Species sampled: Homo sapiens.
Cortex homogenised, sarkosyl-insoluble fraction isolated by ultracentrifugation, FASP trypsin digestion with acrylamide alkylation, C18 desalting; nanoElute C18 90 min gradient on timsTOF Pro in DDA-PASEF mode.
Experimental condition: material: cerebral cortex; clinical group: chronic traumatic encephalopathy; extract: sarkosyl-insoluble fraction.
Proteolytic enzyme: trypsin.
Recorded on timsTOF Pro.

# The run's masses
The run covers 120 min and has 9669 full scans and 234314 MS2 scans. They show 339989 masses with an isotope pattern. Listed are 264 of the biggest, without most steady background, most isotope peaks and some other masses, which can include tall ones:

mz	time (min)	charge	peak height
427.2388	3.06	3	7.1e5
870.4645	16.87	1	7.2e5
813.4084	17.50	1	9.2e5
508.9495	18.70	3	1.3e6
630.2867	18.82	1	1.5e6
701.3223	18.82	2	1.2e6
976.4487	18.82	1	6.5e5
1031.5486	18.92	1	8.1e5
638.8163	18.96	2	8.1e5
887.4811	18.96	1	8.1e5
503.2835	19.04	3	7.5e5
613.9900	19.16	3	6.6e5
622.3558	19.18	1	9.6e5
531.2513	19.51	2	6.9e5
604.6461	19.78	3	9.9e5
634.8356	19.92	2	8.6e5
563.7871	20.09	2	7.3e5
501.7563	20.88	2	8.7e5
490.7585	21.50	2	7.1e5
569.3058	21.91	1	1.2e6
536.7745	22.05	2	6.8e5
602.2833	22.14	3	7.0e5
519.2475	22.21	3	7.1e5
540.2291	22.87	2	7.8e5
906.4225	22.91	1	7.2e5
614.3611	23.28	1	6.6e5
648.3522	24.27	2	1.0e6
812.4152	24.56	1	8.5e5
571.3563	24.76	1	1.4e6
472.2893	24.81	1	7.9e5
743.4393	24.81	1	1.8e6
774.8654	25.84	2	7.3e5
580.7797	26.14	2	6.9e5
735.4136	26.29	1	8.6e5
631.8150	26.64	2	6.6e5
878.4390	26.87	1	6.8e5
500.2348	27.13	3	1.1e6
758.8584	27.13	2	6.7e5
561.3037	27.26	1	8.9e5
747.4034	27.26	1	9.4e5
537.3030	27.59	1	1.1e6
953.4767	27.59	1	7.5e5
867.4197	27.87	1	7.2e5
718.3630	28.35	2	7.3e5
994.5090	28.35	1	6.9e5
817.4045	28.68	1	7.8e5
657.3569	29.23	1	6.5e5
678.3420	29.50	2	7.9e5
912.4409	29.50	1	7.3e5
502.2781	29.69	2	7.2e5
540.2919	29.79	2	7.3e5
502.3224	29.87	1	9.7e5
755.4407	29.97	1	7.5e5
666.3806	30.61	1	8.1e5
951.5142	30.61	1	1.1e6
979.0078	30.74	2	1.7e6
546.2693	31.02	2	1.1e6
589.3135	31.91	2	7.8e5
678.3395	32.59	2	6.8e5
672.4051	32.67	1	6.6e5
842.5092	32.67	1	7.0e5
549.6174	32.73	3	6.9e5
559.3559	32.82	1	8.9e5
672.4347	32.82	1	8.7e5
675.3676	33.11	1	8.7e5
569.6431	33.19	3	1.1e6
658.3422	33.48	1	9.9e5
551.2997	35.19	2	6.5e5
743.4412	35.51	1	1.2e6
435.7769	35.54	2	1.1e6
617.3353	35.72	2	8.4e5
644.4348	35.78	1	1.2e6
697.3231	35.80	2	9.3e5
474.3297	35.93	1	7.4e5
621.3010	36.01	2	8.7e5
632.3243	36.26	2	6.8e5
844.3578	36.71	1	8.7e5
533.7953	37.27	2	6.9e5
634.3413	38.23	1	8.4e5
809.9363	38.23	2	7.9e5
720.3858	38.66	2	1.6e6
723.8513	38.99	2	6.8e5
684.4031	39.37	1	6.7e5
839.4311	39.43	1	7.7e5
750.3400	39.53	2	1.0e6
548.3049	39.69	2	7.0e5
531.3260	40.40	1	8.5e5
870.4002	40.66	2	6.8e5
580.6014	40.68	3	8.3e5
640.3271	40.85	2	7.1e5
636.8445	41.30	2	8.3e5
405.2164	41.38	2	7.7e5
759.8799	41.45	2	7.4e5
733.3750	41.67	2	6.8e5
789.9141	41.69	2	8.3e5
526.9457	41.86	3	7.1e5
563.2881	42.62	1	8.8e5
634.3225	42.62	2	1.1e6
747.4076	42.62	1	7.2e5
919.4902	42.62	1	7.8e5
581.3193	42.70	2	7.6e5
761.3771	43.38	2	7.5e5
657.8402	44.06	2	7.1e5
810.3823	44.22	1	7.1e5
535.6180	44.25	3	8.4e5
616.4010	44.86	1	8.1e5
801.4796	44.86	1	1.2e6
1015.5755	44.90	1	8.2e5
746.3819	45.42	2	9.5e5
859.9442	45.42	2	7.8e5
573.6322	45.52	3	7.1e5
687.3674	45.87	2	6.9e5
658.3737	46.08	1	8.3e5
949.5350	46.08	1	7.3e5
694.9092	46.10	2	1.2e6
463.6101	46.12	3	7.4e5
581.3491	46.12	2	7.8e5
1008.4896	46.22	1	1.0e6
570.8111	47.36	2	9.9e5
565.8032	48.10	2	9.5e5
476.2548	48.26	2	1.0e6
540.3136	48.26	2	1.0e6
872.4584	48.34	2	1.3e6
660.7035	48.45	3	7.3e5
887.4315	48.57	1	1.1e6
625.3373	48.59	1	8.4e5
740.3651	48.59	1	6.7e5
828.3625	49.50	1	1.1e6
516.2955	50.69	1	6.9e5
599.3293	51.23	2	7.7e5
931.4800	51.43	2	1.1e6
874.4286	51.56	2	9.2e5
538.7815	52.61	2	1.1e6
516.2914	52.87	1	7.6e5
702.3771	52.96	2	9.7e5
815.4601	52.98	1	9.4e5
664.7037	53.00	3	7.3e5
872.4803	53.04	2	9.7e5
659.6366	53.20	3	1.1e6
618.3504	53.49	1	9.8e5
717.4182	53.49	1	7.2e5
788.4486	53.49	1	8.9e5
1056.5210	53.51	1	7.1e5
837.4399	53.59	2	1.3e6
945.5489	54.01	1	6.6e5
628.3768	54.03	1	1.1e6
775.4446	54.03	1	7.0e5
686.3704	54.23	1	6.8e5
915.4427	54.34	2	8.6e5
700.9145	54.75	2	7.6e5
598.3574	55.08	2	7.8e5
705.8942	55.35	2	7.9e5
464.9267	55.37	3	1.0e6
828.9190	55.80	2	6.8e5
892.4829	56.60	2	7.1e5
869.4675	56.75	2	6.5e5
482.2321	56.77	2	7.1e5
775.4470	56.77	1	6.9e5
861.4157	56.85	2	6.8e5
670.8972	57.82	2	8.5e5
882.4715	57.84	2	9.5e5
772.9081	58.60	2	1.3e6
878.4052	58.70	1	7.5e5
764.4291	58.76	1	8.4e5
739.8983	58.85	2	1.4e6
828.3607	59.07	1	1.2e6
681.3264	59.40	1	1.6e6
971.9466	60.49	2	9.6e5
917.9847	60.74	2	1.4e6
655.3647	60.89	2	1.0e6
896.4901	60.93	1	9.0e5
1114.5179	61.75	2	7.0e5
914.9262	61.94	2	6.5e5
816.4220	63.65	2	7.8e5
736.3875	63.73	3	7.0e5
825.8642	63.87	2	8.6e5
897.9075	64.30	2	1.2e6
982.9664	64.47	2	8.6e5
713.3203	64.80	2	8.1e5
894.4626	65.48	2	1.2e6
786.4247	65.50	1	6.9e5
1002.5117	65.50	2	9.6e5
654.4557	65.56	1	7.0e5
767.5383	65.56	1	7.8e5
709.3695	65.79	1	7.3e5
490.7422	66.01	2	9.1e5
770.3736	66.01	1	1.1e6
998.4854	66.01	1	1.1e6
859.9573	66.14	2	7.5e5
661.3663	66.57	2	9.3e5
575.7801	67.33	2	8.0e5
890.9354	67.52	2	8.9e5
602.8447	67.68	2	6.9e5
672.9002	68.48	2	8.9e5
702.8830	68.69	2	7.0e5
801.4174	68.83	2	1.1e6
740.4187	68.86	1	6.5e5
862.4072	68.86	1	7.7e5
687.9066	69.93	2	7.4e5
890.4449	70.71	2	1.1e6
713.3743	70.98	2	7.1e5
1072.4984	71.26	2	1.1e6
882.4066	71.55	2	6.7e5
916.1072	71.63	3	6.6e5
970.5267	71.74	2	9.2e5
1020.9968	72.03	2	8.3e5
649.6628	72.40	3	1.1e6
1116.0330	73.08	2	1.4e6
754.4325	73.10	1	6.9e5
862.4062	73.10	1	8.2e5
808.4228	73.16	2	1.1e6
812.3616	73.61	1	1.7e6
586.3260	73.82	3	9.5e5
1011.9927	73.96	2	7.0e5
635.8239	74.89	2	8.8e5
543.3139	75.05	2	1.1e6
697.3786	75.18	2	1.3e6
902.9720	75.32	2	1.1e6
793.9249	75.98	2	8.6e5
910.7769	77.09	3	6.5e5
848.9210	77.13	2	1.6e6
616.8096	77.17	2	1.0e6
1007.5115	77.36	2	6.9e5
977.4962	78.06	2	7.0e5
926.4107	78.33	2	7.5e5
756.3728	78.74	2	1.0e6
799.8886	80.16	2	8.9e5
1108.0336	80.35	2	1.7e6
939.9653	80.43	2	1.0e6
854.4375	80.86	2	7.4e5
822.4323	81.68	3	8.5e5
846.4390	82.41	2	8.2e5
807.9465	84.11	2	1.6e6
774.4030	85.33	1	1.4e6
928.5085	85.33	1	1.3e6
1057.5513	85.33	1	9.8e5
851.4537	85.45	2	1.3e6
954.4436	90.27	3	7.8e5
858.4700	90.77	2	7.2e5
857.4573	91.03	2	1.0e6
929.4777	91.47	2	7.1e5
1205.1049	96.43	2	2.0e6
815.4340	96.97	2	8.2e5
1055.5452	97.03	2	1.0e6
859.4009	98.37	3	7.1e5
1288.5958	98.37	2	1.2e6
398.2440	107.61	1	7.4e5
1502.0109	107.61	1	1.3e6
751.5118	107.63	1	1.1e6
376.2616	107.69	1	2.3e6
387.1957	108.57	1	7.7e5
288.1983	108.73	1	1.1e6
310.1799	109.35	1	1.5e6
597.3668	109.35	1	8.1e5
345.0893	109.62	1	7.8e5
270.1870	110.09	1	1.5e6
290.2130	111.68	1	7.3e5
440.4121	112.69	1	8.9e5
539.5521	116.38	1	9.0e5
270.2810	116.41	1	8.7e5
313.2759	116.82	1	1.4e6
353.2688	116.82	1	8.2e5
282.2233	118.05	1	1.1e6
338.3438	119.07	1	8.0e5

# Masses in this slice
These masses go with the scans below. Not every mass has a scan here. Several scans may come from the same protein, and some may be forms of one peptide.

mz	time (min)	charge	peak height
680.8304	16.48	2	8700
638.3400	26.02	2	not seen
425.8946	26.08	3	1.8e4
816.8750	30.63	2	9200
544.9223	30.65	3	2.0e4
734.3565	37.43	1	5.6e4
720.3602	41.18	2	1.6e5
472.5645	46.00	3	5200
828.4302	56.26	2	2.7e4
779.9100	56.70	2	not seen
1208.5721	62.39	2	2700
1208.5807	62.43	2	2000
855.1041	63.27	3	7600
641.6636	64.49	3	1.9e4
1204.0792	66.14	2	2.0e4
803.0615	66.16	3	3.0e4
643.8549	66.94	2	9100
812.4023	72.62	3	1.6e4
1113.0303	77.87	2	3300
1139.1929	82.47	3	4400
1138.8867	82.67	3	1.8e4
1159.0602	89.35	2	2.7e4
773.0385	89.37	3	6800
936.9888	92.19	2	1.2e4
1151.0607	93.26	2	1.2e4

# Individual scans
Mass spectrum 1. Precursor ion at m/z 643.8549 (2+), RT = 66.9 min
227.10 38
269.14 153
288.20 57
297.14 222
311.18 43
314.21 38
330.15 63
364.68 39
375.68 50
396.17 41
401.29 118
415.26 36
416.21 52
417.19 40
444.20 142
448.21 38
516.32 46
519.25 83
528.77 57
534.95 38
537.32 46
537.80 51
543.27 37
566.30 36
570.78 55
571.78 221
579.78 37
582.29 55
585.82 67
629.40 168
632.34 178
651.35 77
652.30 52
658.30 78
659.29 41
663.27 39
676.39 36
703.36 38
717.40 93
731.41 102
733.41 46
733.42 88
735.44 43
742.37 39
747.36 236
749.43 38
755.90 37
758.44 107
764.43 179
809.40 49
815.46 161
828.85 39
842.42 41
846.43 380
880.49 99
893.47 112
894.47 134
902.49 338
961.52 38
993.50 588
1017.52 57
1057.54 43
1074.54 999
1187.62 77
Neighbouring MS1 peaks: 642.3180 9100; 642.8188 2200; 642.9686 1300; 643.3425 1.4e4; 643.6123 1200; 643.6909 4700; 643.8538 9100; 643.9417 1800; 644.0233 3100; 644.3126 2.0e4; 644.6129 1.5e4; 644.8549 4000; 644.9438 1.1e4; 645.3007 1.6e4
Top hit: VLGDSGELDILR
Match confidence: 0.99
Other contenders: none
Peak assignments:
288.20	y2
401.29	y3
516.32	y4
528.77	y10-H2O²⁺
629.40	y5
658.30	b7
758.44	y6
815.46	y7
902.49	y8
1017.52	y9
1074.54	y10
1187.62	y11

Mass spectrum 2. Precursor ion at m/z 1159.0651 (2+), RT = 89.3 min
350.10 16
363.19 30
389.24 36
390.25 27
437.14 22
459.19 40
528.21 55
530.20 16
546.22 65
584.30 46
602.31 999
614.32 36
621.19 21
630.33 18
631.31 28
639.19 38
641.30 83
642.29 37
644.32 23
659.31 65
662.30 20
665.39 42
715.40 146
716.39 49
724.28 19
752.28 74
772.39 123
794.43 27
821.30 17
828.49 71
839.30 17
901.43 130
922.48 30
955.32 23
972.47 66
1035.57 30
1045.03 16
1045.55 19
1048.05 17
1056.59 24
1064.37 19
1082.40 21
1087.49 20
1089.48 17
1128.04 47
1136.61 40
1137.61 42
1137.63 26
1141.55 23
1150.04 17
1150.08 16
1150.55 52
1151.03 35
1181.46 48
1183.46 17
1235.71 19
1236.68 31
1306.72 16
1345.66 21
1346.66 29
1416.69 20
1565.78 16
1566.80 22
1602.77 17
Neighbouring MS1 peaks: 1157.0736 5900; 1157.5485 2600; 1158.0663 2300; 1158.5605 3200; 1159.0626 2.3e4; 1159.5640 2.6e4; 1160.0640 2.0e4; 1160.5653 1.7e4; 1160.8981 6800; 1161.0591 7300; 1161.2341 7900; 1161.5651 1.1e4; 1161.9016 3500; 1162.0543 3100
Top hit: SM[Oxidation]DSSDLSDGAVTLQEYLELK
Match confidence: 0.90
Other contenders: none
Peak assignments:
350.10	b3
389.24	y3
437.14	b4
621.19	b6-H2O
639.19	b6
665.39	y5
724.28	a7
752.28	b7
794.43	y6
821.30	b8-H2O
839.30	b8
922.48	y7
1035.57	y8
1064.37	b11-H2O
1082.40	b11
1136.61	y9
1137.61	y9+i
1150.04	precursor-H2O²⁺
1150.55	precursor-NH3²⁺
1181.46	b12
1235.71	y10
1306.72	y11
1565.78	y14

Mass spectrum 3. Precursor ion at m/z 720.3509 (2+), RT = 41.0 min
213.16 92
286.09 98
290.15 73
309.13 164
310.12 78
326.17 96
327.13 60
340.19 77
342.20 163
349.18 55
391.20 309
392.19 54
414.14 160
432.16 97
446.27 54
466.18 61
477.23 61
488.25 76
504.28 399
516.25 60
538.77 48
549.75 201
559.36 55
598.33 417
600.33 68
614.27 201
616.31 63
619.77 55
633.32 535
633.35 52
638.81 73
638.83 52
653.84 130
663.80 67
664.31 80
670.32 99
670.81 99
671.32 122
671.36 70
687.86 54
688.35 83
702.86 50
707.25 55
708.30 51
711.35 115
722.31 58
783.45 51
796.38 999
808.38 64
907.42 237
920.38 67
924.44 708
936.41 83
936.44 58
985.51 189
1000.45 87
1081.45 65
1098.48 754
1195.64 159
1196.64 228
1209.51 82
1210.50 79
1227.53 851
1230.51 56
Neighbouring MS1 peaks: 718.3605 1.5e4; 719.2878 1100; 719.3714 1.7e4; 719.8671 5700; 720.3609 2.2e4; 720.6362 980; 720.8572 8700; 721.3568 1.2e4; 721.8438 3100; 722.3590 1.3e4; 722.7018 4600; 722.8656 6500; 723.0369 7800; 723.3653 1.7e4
Top hit: LVEC[Propionamide]QYELTDR
Match confidence: 0.99
Other contenders: none
Peak assignments:
213.16	b2
290.15	y2
342.20	b3
391.20	y3
414.14	internal EC[Propionamide]Q-H2O
432.16	internal EC[Propionamide]Q
466.18	internal C[Propionamide]QY
488.25	a4
504.28	y4
516.25	b4
549.75	y8²⁺
614.27	y9²⁺
633.32	y5
663.80	y10²⁺
664.31	y10²⁺+i
711.35	precursor-H2O²⁺
796.38	y6
907.42	y7-NH3
924.44	y7
936.41	b7
1081.45	y8-NH3
1098.48	y8
1209.51	y9-H2O
1210.50	y9-NH3
1227.53	y9

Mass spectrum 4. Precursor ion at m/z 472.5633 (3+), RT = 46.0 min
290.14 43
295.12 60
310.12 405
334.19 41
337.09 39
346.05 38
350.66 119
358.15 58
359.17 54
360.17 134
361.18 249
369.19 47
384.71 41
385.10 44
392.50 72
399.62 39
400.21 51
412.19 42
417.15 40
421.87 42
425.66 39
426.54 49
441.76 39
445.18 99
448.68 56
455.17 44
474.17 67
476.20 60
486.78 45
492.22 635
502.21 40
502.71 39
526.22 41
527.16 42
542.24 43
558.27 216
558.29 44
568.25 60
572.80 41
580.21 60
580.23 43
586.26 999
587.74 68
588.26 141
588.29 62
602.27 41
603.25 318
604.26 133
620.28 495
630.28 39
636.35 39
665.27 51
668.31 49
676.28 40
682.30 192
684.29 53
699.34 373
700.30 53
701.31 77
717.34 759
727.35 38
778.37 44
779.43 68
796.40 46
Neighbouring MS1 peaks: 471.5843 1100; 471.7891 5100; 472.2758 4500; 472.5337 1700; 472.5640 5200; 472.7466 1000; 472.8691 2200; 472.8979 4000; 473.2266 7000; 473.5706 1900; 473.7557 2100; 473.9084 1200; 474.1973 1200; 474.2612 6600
Top hit: N[Deamidated]GHYIIPQMADR
Match confidence: 0.98
Other contenders: none
Peak assignments:
290.14	y2
310.12	b3
350.66	y6-NH3²⁺
358.15	internal GHY
359.17	y6²⁺
361.18	y3
455.17	b4-H2O
492.22	y4
558.27	a5
568.25	b5-H2O
586.26	b5
602.27	y5-H2O
603.25	y5-NH3
620.28	y5
699.34	b6
700.30	y6-NH3
717.34	y6
796.40	b7

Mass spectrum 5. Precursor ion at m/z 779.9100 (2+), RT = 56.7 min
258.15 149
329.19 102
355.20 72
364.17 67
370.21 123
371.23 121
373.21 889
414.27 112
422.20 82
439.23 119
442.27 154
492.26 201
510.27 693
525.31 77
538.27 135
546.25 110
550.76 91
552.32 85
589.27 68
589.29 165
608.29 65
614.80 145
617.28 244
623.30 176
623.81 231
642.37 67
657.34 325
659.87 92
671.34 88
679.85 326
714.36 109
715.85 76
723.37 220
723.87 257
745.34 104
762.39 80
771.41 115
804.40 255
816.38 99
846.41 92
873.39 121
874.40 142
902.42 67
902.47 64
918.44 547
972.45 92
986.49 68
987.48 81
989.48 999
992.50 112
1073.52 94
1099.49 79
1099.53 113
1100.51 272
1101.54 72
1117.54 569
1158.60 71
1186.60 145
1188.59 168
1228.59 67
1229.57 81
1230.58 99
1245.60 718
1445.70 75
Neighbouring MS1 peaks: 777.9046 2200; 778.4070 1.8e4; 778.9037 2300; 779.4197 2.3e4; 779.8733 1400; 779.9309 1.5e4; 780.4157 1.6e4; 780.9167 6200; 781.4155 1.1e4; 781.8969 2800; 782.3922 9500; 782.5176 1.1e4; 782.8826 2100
Top hit: LSLGAQANFFHPEK
Match confidence: 0.99
Other contenders: none
Peak assignments:
258.15	y2-H2O
355.20	y3-H2O
370.21	internal LGAQ
371.23	b4
373.21	y3
442.27	b5
492.26	y4-H2O
510.27	y4
546.25	internal NFFH
550.76	y9-NH3²⁺
552.32	b6-H2O
614.80	y11-NH3²⁺
623.30	y11²⁺
623.81	y11²⁺+i
657.34	y5
671.34	y12-NH3²⁺
679.85	y12²⁺
714.36	y13-H2O²⁺
723.37	y13²⁺
723.87	y13²⁺+i
804.40	y6
902.47	b9
918.44	y7
972.45	y8-NH3
989.48	y8
1099.53	y9-H2O
1100.51	y9-NH3
1117.54	y9
1158.60	a11
1186.60	b11
1188.59	y10
1228.59	y11-NH3
1245.60	y11
1445.70	y13

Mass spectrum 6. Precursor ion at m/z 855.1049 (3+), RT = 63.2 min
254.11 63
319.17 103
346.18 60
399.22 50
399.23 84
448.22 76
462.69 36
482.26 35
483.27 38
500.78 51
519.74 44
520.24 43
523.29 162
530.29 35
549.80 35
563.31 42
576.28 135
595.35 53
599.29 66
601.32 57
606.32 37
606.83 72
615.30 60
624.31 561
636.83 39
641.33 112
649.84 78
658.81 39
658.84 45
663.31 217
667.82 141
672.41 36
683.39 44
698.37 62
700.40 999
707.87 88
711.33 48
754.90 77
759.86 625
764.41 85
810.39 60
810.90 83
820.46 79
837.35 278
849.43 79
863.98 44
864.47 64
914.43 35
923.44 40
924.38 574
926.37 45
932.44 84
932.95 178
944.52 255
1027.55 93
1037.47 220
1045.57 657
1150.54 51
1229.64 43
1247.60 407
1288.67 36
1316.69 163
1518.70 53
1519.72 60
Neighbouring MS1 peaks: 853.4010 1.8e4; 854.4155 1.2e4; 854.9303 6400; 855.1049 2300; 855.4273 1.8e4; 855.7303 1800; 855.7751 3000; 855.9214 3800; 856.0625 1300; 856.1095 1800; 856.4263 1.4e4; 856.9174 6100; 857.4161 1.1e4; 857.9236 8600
Top hit: KGVSASAVPFTPSSPLLSC[Propionamide]SQEGSR
Match confidence: 0.99
Other contenders: none
Peak assignments:
319.17	y3
346.18	internal PFT
399.23	b9²⁺
448.22	y4
462.69	y8²⁺
523.29	b11²⁺
530.29	b6
576.28	y5
601.32	b7
606.32	b13-H2O²⁺
615.30	y11-H2O²⁺
624.31	y11²⁺
649.84	b14-H2O²⁺
658.81	y12-H2O²⁺
658.84	b14²⁺
663.31	y6
667.82	y12²⁺
698.37	b15-H2O²⁺
700.40	b8
711.33	y13²⁺
754.90	b16-H2O²⁺
759.86	y14²⁺
810.39	y15²⁺
810.90	y15²⁺+i
820.46	b17²⁺
837.35	y7
849.43	precursor-NH3³⁺
863.98	b18²⁺
923.44	y17-H2O²⁺
924.38	y8
932.44	y17²⁺
944.52	b10
1027.55	b11-H2O
1037.47	y9
1045.57	b11
1150.54	y10
1229.64	b13
1247.60	y11
1316.69	b14
1518.70	y14

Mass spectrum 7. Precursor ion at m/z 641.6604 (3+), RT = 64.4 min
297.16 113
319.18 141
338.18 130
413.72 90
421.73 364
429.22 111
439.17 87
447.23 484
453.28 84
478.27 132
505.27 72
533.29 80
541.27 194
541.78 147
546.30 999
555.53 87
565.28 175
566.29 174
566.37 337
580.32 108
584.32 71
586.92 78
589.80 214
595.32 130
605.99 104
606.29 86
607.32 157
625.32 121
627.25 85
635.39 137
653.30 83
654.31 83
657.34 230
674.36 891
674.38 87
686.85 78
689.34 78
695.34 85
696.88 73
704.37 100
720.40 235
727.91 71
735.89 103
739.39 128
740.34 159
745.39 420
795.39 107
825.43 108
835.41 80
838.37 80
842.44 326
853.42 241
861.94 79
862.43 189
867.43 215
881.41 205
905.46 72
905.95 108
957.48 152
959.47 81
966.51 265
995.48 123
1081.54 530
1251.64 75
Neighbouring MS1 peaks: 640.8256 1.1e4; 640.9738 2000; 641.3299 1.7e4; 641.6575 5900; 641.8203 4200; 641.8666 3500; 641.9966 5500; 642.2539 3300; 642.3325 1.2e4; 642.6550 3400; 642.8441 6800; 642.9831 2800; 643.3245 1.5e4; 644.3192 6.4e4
Top hit: SIWEHSLLDPAQVQSGR
Match confidence: 0.99
Other contenders: none
Peak assignments:
297.16	internal PAQ
319.18	y3
338.18	internal HSL
421.73	y8²⁺
429.22	y4-H2O
447.23	y4
541.27	b9²⁺
546.30	y5
589.80	b10²⁺
625.32	b11²⁺
653.30	b5
657.34	y6-NH3
674.36	y6
689.34	b12²⁺
704.37	y13²⁺
740.34	b6
745.39	y7
825.43	y8-NH3
835.41	b7-H2O
842.44	y8
853.42	b7
861.94	y15²⁺
957.48	y9
966.51	b8
1081.54	b9

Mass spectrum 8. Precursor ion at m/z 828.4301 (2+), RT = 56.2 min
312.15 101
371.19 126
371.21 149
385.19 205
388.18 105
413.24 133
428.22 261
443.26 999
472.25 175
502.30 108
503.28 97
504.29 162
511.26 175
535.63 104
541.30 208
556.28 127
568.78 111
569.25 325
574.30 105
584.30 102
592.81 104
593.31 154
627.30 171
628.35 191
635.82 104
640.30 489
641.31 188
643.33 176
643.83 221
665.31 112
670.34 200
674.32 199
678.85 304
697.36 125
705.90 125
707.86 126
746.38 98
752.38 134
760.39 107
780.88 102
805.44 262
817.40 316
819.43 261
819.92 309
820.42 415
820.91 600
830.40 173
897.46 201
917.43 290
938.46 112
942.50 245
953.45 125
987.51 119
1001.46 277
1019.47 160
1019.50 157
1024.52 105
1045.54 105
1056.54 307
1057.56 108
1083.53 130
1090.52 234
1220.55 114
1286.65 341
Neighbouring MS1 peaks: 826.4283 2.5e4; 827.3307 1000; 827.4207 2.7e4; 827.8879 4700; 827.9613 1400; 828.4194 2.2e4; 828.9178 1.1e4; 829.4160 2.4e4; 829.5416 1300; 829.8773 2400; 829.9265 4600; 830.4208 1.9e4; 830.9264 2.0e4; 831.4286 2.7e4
Top hit: WLATQNHSTLVTER
Match confidence: 0.99
Other contenders: none
Peak assignments:
371.21	b3
388.18	y3-NH3
472.25	b4
504.29	y4
584.30	y10-NH3²⁺
592.81	y10²⁺
643.33	y11²⁺
643.83	y11²⁺+i
670.34	y12-NH3²⁺
678.85	y12²⁺
805.44	y7
819.43	precursor-H2O²⁺
819.92	precursor-NH3²⁺
820.42	precursor-NH3²⁺+i
938.46	b8
942.50	y8
1056.54	y9

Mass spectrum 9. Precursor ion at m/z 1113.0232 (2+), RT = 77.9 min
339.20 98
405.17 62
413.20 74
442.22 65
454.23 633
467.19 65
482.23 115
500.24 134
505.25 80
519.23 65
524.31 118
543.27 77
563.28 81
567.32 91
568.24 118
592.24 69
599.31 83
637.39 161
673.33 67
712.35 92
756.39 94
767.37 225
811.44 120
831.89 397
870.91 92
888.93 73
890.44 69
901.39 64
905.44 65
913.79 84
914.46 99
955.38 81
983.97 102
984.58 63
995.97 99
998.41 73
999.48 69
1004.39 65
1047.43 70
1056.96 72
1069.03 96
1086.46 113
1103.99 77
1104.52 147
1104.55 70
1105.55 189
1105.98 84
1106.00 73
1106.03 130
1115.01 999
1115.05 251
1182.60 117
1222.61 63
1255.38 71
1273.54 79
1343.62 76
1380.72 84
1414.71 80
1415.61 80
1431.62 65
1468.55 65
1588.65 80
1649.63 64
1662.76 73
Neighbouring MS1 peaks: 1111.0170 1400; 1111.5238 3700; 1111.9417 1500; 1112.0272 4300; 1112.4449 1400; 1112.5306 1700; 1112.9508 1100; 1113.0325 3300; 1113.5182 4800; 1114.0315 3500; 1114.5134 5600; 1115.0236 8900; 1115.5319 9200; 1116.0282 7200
Top hit: SFSYTGDSQAQELC[Propionamide]LYLTK
Match confidence: 0.90
Other contenders: none
Peak assignments:
467.19	b4-H2O
524.31	y4
568.24	b5-H2O
637.39	y5
811.44	y6
955.38	b9-H2O
995.97	y17²⁺
1104.52	precursor-NH3²⁺
1380.72	y11
1588.65	b14

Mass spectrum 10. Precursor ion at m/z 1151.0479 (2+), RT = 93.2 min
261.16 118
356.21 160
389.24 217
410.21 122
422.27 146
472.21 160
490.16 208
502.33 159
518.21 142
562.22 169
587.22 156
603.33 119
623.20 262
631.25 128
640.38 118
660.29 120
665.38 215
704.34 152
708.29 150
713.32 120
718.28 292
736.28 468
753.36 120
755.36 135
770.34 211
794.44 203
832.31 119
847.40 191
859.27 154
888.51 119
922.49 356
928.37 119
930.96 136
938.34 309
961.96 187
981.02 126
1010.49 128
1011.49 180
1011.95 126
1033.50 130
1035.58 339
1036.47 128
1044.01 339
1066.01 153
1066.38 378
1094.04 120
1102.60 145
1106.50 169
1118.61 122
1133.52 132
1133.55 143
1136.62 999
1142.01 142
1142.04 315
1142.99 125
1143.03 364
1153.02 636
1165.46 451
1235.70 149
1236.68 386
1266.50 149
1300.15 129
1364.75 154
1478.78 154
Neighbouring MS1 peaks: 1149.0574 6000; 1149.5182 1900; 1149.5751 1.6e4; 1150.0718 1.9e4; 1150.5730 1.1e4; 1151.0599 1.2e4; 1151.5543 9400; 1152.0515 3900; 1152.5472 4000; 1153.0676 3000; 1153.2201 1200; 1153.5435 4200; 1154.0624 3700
Against scan 2, the neutral mass is about 16.03 Da lighter. Recurring here: scan 2's y3, y5, y6, y7, y8, y9 and y10. Shifted by that mass: scan 2's b11 to 1066.38.
Top hit: SMDSSDLSDGAVTLQEYLELK
Match confidence: 0.99
Other contenders: none
Peak assignments:
389.24	y3
490.16	b5-H2O
502.33	y4
623.20	b6
665.38	y5
708.29	a7
718.28	b7-H2O
736.28	b7
794.44	y6
922.49	y7
938.34	b9
1033.50	y19-NH3²⁺
1035.58	y8
1066.38	b11
1118.61	y9-H2O
1136.62	y9
1142.04	precursor-H2O²⁺
1165.46	b12
1235.70	y10
1266.50	b13
1478.78	y13

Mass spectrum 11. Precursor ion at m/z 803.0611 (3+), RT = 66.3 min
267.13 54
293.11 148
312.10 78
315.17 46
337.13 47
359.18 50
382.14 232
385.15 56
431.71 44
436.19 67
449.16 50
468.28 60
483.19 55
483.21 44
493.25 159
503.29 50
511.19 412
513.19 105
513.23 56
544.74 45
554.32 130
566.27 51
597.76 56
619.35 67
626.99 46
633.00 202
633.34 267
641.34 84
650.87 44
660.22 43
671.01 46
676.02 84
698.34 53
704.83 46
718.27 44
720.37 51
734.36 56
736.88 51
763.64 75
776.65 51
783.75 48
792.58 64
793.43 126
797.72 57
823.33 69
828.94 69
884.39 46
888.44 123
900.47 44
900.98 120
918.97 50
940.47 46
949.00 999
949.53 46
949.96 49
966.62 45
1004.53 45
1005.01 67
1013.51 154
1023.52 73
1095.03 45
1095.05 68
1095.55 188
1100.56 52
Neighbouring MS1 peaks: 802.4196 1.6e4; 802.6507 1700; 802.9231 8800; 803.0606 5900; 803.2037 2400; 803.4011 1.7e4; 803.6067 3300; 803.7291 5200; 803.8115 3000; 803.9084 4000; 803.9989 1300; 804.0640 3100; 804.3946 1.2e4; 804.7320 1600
Top hit: SMYEPGSALKPFGGPPGDELTTR
Match confidence: 0.90
Other contenders: none
Peak assignments:
293.11	internal YE
359.18	y6-NH3²⁺
382.14	b3
483.19	a4
493.25	y9²⁺
511.19	b4
619.35	y5
734.36	y6
823.33	b8
888.44	y8
900.47	y18²⁺
940.47	y19-NH3²⁺
949.00	y19²⁺
1004.53	y20-H2O²⁺
1005.01	y20-NH3²⁺
1013.51	y20²⁺
1095.05	y21²⁺

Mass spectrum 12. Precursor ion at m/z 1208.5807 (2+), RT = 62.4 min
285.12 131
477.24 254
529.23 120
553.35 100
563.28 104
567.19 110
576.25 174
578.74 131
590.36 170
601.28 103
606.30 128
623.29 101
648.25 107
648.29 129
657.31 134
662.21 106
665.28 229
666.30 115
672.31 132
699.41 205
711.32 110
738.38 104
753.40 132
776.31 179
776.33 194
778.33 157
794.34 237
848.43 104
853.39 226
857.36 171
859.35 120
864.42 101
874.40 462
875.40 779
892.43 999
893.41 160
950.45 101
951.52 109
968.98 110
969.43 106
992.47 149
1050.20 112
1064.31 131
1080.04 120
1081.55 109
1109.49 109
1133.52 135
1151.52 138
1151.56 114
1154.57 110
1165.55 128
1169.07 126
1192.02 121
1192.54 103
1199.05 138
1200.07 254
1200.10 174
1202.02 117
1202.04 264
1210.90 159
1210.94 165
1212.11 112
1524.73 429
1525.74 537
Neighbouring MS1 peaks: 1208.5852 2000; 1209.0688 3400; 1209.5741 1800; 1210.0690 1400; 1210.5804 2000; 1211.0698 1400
Top hit: TYNTNAQVPDSAGTATAYLC[Propionamide]GVK
Match confidence: 0.90
Other contenders: none
Peak assignments:
477.24	y4
576.25	b5-H2O
648.25	b6-NH3
665.28	b6
753.40	y6
776.33	b7-NH3
874.40	b8-H2O
875.40	b8-NH3
892.43	b8
968.98	y19²⁺
1154.57	y11
1200.07	precursor-NH3²⁺
1524.73	y15
1525.74	y15+i

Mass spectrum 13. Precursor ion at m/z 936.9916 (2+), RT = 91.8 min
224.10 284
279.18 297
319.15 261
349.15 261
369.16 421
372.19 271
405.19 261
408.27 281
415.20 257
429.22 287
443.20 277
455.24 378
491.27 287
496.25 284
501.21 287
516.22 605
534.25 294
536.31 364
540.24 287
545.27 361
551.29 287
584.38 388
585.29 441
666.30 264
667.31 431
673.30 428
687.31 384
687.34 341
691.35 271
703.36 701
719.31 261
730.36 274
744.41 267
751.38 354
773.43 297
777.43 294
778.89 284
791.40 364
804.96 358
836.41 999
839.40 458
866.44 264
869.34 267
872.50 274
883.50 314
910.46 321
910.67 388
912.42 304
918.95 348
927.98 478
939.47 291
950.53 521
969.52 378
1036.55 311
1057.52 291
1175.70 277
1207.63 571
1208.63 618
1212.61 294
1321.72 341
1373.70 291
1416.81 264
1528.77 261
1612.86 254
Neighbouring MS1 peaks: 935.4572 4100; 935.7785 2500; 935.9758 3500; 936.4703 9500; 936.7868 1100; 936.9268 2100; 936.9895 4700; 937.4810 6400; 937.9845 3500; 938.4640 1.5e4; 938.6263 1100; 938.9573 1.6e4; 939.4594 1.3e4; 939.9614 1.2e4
Top hit: no peptide assigned

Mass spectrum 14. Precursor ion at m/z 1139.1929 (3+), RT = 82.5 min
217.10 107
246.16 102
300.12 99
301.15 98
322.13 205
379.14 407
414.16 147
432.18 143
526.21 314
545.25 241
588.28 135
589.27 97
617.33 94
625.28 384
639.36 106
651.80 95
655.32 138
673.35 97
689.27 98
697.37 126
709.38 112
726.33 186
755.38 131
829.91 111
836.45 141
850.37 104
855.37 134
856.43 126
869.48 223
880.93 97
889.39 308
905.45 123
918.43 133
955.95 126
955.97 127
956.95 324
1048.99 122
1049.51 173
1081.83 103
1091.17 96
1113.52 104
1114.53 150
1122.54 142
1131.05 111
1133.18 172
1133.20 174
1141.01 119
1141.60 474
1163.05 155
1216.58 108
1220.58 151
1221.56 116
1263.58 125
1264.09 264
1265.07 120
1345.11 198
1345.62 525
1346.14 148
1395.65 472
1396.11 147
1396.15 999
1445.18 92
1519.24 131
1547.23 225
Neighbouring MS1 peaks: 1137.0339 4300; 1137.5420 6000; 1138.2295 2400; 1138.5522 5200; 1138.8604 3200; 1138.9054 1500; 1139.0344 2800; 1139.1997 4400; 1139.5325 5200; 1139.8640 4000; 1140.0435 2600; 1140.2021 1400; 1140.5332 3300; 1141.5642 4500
Top hit: C[Propionamide]FGFVTYSNVEEADAAMAASPHAVDGNTVELK at M+1
Match confidence: 0.50
Other contenders: C[Propionamide]FGFVTYSN[Deamidated]VEEADAAMAASPHAVDGNTVELK (0.35)
Peak assignments (best match):
301.15	internal SNV
322.13	b2
379.14	b3
526.21	b4
625.28	b5
726.33	b6
889.39	b7
1048.99	y21²⁺
1113.52	y22²⁺
1133.18	precursor-NH3³⁺
1163.05	y23²⁺
1263.58	y25²⁺
1264.09	y25²⁺+i
1345.11	y26²⁺
1395.65	y27²⁺
1396.15	y27²⁺+i
1445.18	y28²⁺
1547.23	y30²⁺

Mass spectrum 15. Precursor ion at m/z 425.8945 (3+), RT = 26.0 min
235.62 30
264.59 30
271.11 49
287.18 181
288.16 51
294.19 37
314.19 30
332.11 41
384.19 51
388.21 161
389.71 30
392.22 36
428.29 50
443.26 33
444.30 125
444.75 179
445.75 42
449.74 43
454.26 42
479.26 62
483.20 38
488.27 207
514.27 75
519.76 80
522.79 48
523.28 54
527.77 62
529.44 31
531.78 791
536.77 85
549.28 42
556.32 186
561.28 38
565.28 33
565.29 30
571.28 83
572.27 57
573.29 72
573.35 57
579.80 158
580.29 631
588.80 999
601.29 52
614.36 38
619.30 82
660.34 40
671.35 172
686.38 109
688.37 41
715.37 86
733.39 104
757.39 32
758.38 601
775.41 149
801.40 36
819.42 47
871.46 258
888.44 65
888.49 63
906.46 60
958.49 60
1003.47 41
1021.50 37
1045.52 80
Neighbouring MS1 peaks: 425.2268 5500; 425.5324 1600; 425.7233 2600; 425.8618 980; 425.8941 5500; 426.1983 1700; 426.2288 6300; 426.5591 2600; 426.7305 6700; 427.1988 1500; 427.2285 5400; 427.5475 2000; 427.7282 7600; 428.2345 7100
Top hit: VNSSLSDELRR
Match confidence: 0.99
Other contenders: none
Peak assignments:
287.18	y4²⁺
288.16	internal SSL
314.19	y2-NH3
332.11	internal SDE
388.21	y6²⁺
444.30	y3
444.75	y7²⁺
479.26	y8-H2O²⁺
488.27	y8²⁺
514.27	internal DELR
531.78	y9²⁺
556.32	y4-NH3
573.35	y4
579.80	y10-H2O²⁺
580.29	y10-NH3²⁺
588.80	y10²⁺
671.35	y5-NH3
688.37	y5
757.39	y6-H2O
758.38	y6-NH3
775.41	y6
871.46	y7-NH3
888.49	y7
1045.52	y9-NH3

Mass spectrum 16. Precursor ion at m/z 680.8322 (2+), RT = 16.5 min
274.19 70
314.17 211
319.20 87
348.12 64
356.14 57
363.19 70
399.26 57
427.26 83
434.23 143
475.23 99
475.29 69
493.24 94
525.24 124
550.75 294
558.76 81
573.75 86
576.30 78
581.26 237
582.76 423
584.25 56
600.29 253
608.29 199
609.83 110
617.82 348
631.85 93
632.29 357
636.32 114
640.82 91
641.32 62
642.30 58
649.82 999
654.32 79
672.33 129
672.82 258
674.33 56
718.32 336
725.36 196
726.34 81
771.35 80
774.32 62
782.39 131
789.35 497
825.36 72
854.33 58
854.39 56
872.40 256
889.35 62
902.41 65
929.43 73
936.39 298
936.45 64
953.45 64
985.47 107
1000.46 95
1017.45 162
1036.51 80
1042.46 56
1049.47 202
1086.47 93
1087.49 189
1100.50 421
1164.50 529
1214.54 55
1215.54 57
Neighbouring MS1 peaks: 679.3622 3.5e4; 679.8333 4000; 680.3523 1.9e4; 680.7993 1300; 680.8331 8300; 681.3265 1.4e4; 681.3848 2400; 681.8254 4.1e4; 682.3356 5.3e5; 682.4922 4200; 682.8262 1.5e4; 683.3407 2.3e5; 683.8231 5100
Top hit: LPC[Propionamide]RDDDGVTAK
Match confidence: 0.90
Other contenders: none
Peak assignments:
319.20	y3
475.29	y5
672.33	precursor-NH3²⁺
771.35	b6
1042.46	b9
1214.54	b11
1215.54	b11+i
Apparently also in the isolation window: VVDLM[Oxidation]AHM[Oxidation]ASKE (2+, m/z 681.82): b3 314.17, y3 363.19, y4 434.23, y5 581.26, y6 718.32, b7 782.39, y7 789.35, y8 936.39, b9 1000.46, y9 1049.47, b10 1087.49, y10 1164.50

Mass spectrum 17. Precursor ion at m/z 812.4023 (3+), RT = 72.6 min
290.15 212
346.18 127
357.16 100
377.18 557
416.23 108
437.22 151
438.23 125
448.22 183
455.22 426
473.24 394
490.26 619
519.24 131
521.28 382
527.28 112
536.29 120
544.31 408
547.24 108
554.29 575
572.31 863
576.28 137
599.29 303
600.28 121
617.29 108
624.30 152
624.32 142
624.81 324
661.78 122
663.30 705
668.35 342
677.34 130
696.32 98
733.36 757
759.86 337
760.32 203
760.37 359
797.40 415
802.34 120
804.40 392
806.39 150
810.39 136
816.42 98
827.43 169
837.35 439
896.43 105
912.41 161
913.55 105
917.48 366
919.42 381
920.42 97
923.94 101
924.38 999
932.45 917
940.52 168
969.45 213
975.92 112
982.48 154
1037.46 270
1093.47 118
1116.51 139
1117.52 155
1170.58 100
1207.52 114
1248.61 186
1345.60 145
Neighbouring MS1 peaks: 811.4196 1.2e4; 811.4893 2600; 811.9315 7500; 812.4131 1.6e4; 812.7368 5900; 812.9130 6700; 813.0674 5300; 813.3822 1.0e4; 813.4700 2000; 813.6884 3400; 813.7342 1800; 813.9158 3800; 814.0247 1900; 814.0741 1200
Compared with scan 6, the neutral mass is about 128.11 Da lighter. The peaks in common include that scan's y6, y7, y8, y9, y11²⁺, y14²⁺, y15²⁺ and y17²⁺. Moved by the same mass: scan 6's b10 to 816.42 (b9 here), b11 to 917.48 (b10 here).
Top hit: GVSASAVPFTPSSPLLSC[Propionamide]SQEGSR
Match confidence: 0.90
Other contenders: none
Peak assignments:
346.18	internal PFT
448.22	y4
455.22	b6-H2O
473.24	b6
519.24	y9²⁺
544.31	a7
554.29	b7-H2O
572.31	b7
576.28	y5
624.30	y11²⁺
663.30	y6
759.86	y14²⁺
760.37	y22³⁺
806.39	precursor-H2O³⁺
810.39	y15²⁺
816.42	b9
837.35	y7
917.48	b10
923.94	y17-NH3²⁺
924.38	y8
932.45	y17²⁺
1037.46	y9
1170.58	b13-H2O

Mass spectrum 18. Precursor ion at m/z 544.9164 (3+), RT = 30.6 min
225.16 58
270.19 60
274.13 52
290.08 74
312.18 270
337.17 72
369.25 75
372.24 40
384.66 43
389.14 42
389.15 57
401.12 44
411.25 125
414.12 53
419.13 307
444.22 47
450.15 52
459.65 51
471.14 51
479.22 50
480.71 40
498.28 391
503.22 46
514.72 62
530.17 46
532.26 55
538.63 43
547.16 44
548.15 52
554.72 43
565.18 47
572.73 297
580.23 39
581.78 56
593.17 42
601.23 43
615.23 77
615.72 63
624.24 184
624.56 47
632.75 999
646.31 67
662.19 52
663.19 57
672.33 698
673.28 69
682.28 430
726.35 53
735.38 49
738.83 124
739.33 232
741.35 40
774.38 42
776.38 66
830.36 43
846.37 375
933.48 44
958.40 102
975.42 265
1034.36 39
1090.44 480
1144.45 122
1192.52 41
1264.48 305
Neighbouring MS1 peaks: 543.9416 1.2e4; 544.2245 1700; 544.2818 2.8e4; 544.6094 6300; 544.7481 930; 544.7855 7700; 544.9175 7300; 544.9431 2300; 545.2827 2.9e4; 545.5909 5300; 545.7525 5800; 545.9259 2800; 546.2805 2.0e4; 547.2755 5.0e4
Top hit: GVLVC[Propionamide]DEC[Propionamide]C[Propionamide]SVHR
Match confidence: 0.99
Other contenders: none
Peak assignments:
290.08	internal C[Propionamide]D
312.18	y2
369.25	b4
389.15	internal VC[Propionamide]D
401.12	internal C[Propionamide]DE-H2O
411.25	y3
419.13	internal C[Propionamide]DE
498.28	y4
565.18	internal EC[Propionamide]C[Propionamide]S
624.24	y9-NH3²⁺
632.75	y9²⁺
672.33	y5
673.28	y10-H2O²⁺
682.28	y10²⁺
738.83	y11²⁺
846.37	y6
958.40	y7-NH3
975.42	y7
1090.44	y8
1264.48	y9

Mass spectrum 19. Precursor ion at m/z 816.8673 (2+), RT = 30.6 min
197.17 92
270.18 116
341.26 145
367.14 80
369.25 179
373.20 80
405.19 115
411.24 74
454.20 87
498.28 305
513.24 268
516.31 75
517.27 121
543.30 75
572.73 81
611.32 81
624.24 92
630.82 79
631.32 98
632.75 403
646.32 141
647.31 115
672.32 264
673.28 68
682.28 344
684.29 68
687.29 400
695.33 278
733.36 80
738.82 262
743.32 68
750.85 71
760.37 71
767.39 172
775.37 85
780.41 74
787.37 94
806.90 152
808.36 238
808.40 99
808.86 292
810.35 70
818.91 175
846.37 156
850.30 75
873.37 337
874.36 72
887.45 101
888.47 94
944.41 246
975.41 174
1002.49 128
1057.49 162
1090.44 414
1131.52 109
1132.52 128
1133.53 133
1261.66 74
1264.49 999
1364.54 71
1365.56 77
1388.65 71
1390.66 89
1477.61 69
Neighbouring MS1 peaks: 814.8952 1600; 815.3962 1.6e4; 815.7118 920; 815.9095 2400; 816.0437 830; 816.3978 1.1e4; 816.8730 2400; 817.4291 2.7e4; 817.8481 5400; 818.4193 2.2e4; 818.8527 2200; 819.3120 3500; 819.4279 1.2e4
The same neutral mass as scan 18, in a different charge state and at about the same time. The peaks in common include that scan's y5, y6, y7, y8, y9, y9²⁺, y10²⁺ and y11²⁺.
Top hit: GVLVC[Propionamide]DEC[Propionamide]C[Propionamide]SVHR
Match confidence: 0.99
Other contenders: none
Peak assignments:
270.18	b3
341.26	a4
369.25	b4
411.24	y3
498.28	y4
543.30	b5
624.24	y9-NH3²⁺
632.75	y9²⁺
672.32	y5
673.28	y10-H2O²⁺
682.28	y10²⁺
738.82	y11²⁺
787.37	b7
808.36	precursor-NH3²⁺
808.86	precursor-NH3²⁺+i
846.37	y6
975.41	y7
1090.44	y8
1264.49	y9
Apparently also in the isolation window: LQEKEDLQELNDR (2+, m/z 815.41): y4 517.27, y5 646.32, y7 887.45, y8 1002.49

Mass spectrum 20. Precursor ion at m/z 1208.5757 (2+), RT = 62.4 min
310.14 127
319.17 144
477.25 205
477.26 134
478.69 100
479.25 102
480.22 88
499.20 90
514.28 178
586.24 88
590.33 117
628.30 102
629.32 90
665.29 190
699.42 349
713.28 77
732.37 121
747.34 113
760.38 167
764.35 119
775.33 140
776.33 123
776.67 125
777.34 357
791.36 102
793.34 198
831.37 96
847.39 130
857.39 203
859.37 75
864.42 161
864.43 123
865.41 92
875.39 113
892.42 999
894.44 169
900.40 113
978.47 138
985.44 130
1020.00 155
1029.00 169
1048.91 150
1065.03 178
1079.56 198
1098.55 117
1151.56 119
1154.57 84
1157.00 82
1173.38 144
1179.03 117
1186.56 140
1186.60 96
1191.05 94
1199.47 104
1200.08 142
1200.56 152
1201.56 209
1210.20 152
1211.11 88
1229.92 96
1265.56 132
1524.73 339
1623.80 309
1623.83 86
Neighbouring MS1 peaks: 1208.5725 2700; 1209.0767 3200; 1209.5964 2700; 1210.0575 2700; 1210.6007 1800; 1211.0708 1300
The same precursor as scan 12 and at about the same time. Recurring here: scan 12's b6, b8, y4, y11 and y15.
Top hit: TYNTNAQVPDSAGTATAYLC[Propionamide]GVK
Match confidence: 0.90
Other contenders: none
Peak assignments:
477.25	y4
480.22	b4
590.33	y5
665.29	b6
775.33	b7-H2O
776.33	b7-NH3
793.34	b7
864.42	a8
875.39	b8-NH3
892.42	b8
1079.56	y10-H2O
1154.57	y11
1200.08	precursor-NH3²⁺
1524.73	y15
1623.80	y16

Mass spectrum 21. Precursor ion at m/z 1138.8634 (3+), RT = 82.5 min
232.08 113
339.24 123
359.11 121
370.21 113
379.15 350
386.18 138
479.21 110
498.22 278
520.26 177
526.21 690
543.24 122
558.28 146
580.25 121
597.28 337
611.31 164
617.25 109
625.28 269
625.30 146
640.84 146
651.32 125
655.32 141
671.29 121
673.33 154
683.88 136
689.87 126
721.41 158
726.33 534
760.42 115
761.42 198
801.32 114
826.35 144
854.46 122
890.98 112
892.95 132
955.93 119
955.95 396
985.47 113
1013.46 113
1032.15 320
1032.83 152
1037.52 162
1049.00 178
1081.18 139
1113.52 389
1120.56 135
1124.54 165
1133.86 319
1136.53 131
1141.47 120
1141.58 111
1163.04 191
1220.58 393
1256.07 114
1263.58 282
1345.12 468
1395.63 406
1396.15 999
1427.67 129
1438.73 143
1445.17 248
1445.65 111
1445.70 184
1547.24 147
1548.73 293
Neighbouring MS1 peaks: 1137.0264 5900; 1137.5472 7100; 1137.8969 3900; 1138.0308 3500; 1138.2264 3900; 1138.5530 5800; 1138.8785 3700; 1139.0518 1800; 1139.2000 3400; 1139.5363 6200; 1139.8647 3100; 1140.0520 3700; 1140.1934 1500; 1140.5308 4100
Top hit: C[Propionamide]FGFVTYSNVEEADAAMAASPHAVDGNTVELK
Match confidence: 0.90
Other contenders: none
Peak assignments:
379.15	b3
498.22	a4
526.21	b4
597.28	a5
625.28	b5
726.33	b6
760.42	y7
1049.00	y21²⁺
1113.52	y22²⁺
1163.04	y23²⁺
1263.58	y25²⁺
1345.12	y26²⁺
1395.63	y27²⁺
1396.15	y27²⁺+i
1445.17	y28²⁺
1547.24	y30²⁺

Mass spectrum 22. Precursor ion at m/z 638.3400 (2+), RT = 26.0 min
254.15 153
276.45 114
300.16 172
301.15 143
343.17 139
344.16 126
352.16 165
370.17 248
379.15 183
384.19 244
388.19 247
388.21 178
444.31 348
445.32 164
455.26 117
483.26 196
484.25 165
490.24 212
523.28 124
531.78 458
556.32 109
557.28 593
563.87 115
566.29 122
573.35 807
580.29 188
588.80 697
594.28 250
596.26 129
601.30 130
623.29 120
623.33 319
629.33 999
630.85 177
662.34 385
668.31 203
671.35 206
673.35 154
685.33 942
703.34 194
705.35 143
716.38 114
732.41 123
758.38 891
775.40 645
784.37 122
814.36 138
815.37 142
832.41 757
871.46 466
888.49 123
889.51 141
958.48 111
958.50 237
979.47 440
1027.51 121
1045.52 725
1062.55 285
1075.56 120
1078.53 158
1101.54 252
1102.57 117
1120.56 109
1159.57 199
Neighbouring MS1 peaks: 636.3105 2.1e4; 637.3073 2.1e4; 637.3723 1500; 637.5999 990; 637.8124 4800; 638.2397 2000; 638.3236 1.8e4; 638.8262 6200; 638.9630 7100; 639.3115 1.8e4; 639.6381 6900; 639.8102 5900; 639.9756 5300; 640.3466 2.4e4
The same neutral mass as scan 15, in a different charge state and at about the same time. Shared peaks include that scan's y3, y4, y6, y6²⁺, y7, y9²⁺ and y10²⁺.
Top hit: VNSSLSDELRR
Match confidence: 0.99
Other contenders: none
Peak assignments:
301.15	b3
370.17	b4-H2O
388.19	b4
388.21	y6²⁺
444.31	y3
483.26	b5-H2O
484.25	b5-NH3
531.78	y9²⁺
556.32	y4-NH3
573.35	y4
580.29	y10-NH3²⁺
588.80	y10²⁺
629.33	precursor-H2O²⁺
671.35	y5-NH3
758.38	y6-NH3
775.40	y6
814.36	b8-H2O
815.37	b8-H2O+i
871.46	y7-NH3
888.49	y7
958.50	y8-NH3
1045.52	y9-NH3
1062.55	y9
1101.54	b10
1159.57	y10-NH3

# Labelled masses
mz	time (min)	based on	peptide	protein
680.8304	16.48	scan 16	LPC[Propionamide]RDDDGVTAK	GIT1
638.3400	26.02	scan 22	VNSSLSDELRR	GIT1
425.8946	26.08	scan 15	VNSSLSDELRR	GIT1
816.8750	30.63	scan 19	GVLVC[Propionamide]DEC[Propionamide]C[Propionamide]SVHR	GIT1
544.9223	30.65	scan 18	GVLVC[Propionamide]DEC[Propionamide]C[Propionamide]SVHR	GIT1
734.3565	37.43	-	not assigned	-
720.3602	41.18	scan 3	LVEC[Propionamide]QYELTDR	GIT1
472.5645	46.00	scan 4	N[Deamidated]GHYIIPQMADR	a variant or close relative of GIT1
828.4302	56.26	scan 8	WLATQNHSTLVTER	GIT1
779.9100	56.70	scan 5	LSLGAQANFFHPEK	GIT1 (or a close relative)
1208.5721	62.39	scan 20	TYNTNAQVPDSAGTATAYLC[Propionamide]GVK	ALPL
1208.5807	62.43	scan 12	TYNTNAQVPDSAGTATAYLC[Propionamide]GVK	ALPL
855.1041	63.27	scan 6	KGVSASAVPFTPSSPLLSC[Propionamide]SQEGSR	GIT1
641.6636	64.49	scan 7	SIWEHSLLDPAQVQSGR	GIT1
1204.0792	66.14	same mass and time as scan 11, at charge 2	SMYEPGSALKPFGGPPGDELTTR	GIT1
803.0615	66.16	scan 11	SMYEPGSALKPFGGPPGDELTTR	GIT1
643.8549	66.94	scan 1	VLGDSGELDILR	SCN8A
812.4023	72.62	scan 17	GVSASAVPFTPSSPLLSC[Propionamide]SQEGSR	GIT1
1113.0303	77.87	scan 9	SFSYTGDSQAQELC[Propionamide]LYLTK	TUBGCP2
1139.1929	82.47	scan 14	C[Propionamide]FGFVTYSNVEEADAAMAASPHAVDGNTVELK at M+1 (uncertain)	HNRNPA0
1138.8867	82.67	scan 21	C[Propionamide]FGFVTYSNVEEADAAMAASPHAVDGNTVELK	HNRNPA0
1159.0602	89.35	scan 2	SM[Oxidation]DSSDLSDGAVTLQEYLELK	GIT1
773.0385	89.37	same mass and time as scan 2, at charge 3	SM[Oxidation]DSSDLSDGAVTLQEYLELK	GIT1
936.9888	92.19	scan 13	not assigned	-
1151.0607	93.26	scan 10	SMDSSDLSDGAVTLQEYLELK	GIT1

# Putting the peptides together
- Scans 2, 3, 4, 5, 6, 7, 8, 10, 11, 15, 16, 17, 18, 19 and 22: 12 peptides of ARF GTPase-activating protein GIT1 (GIT1, Q9Y2X7) or of its close relatives.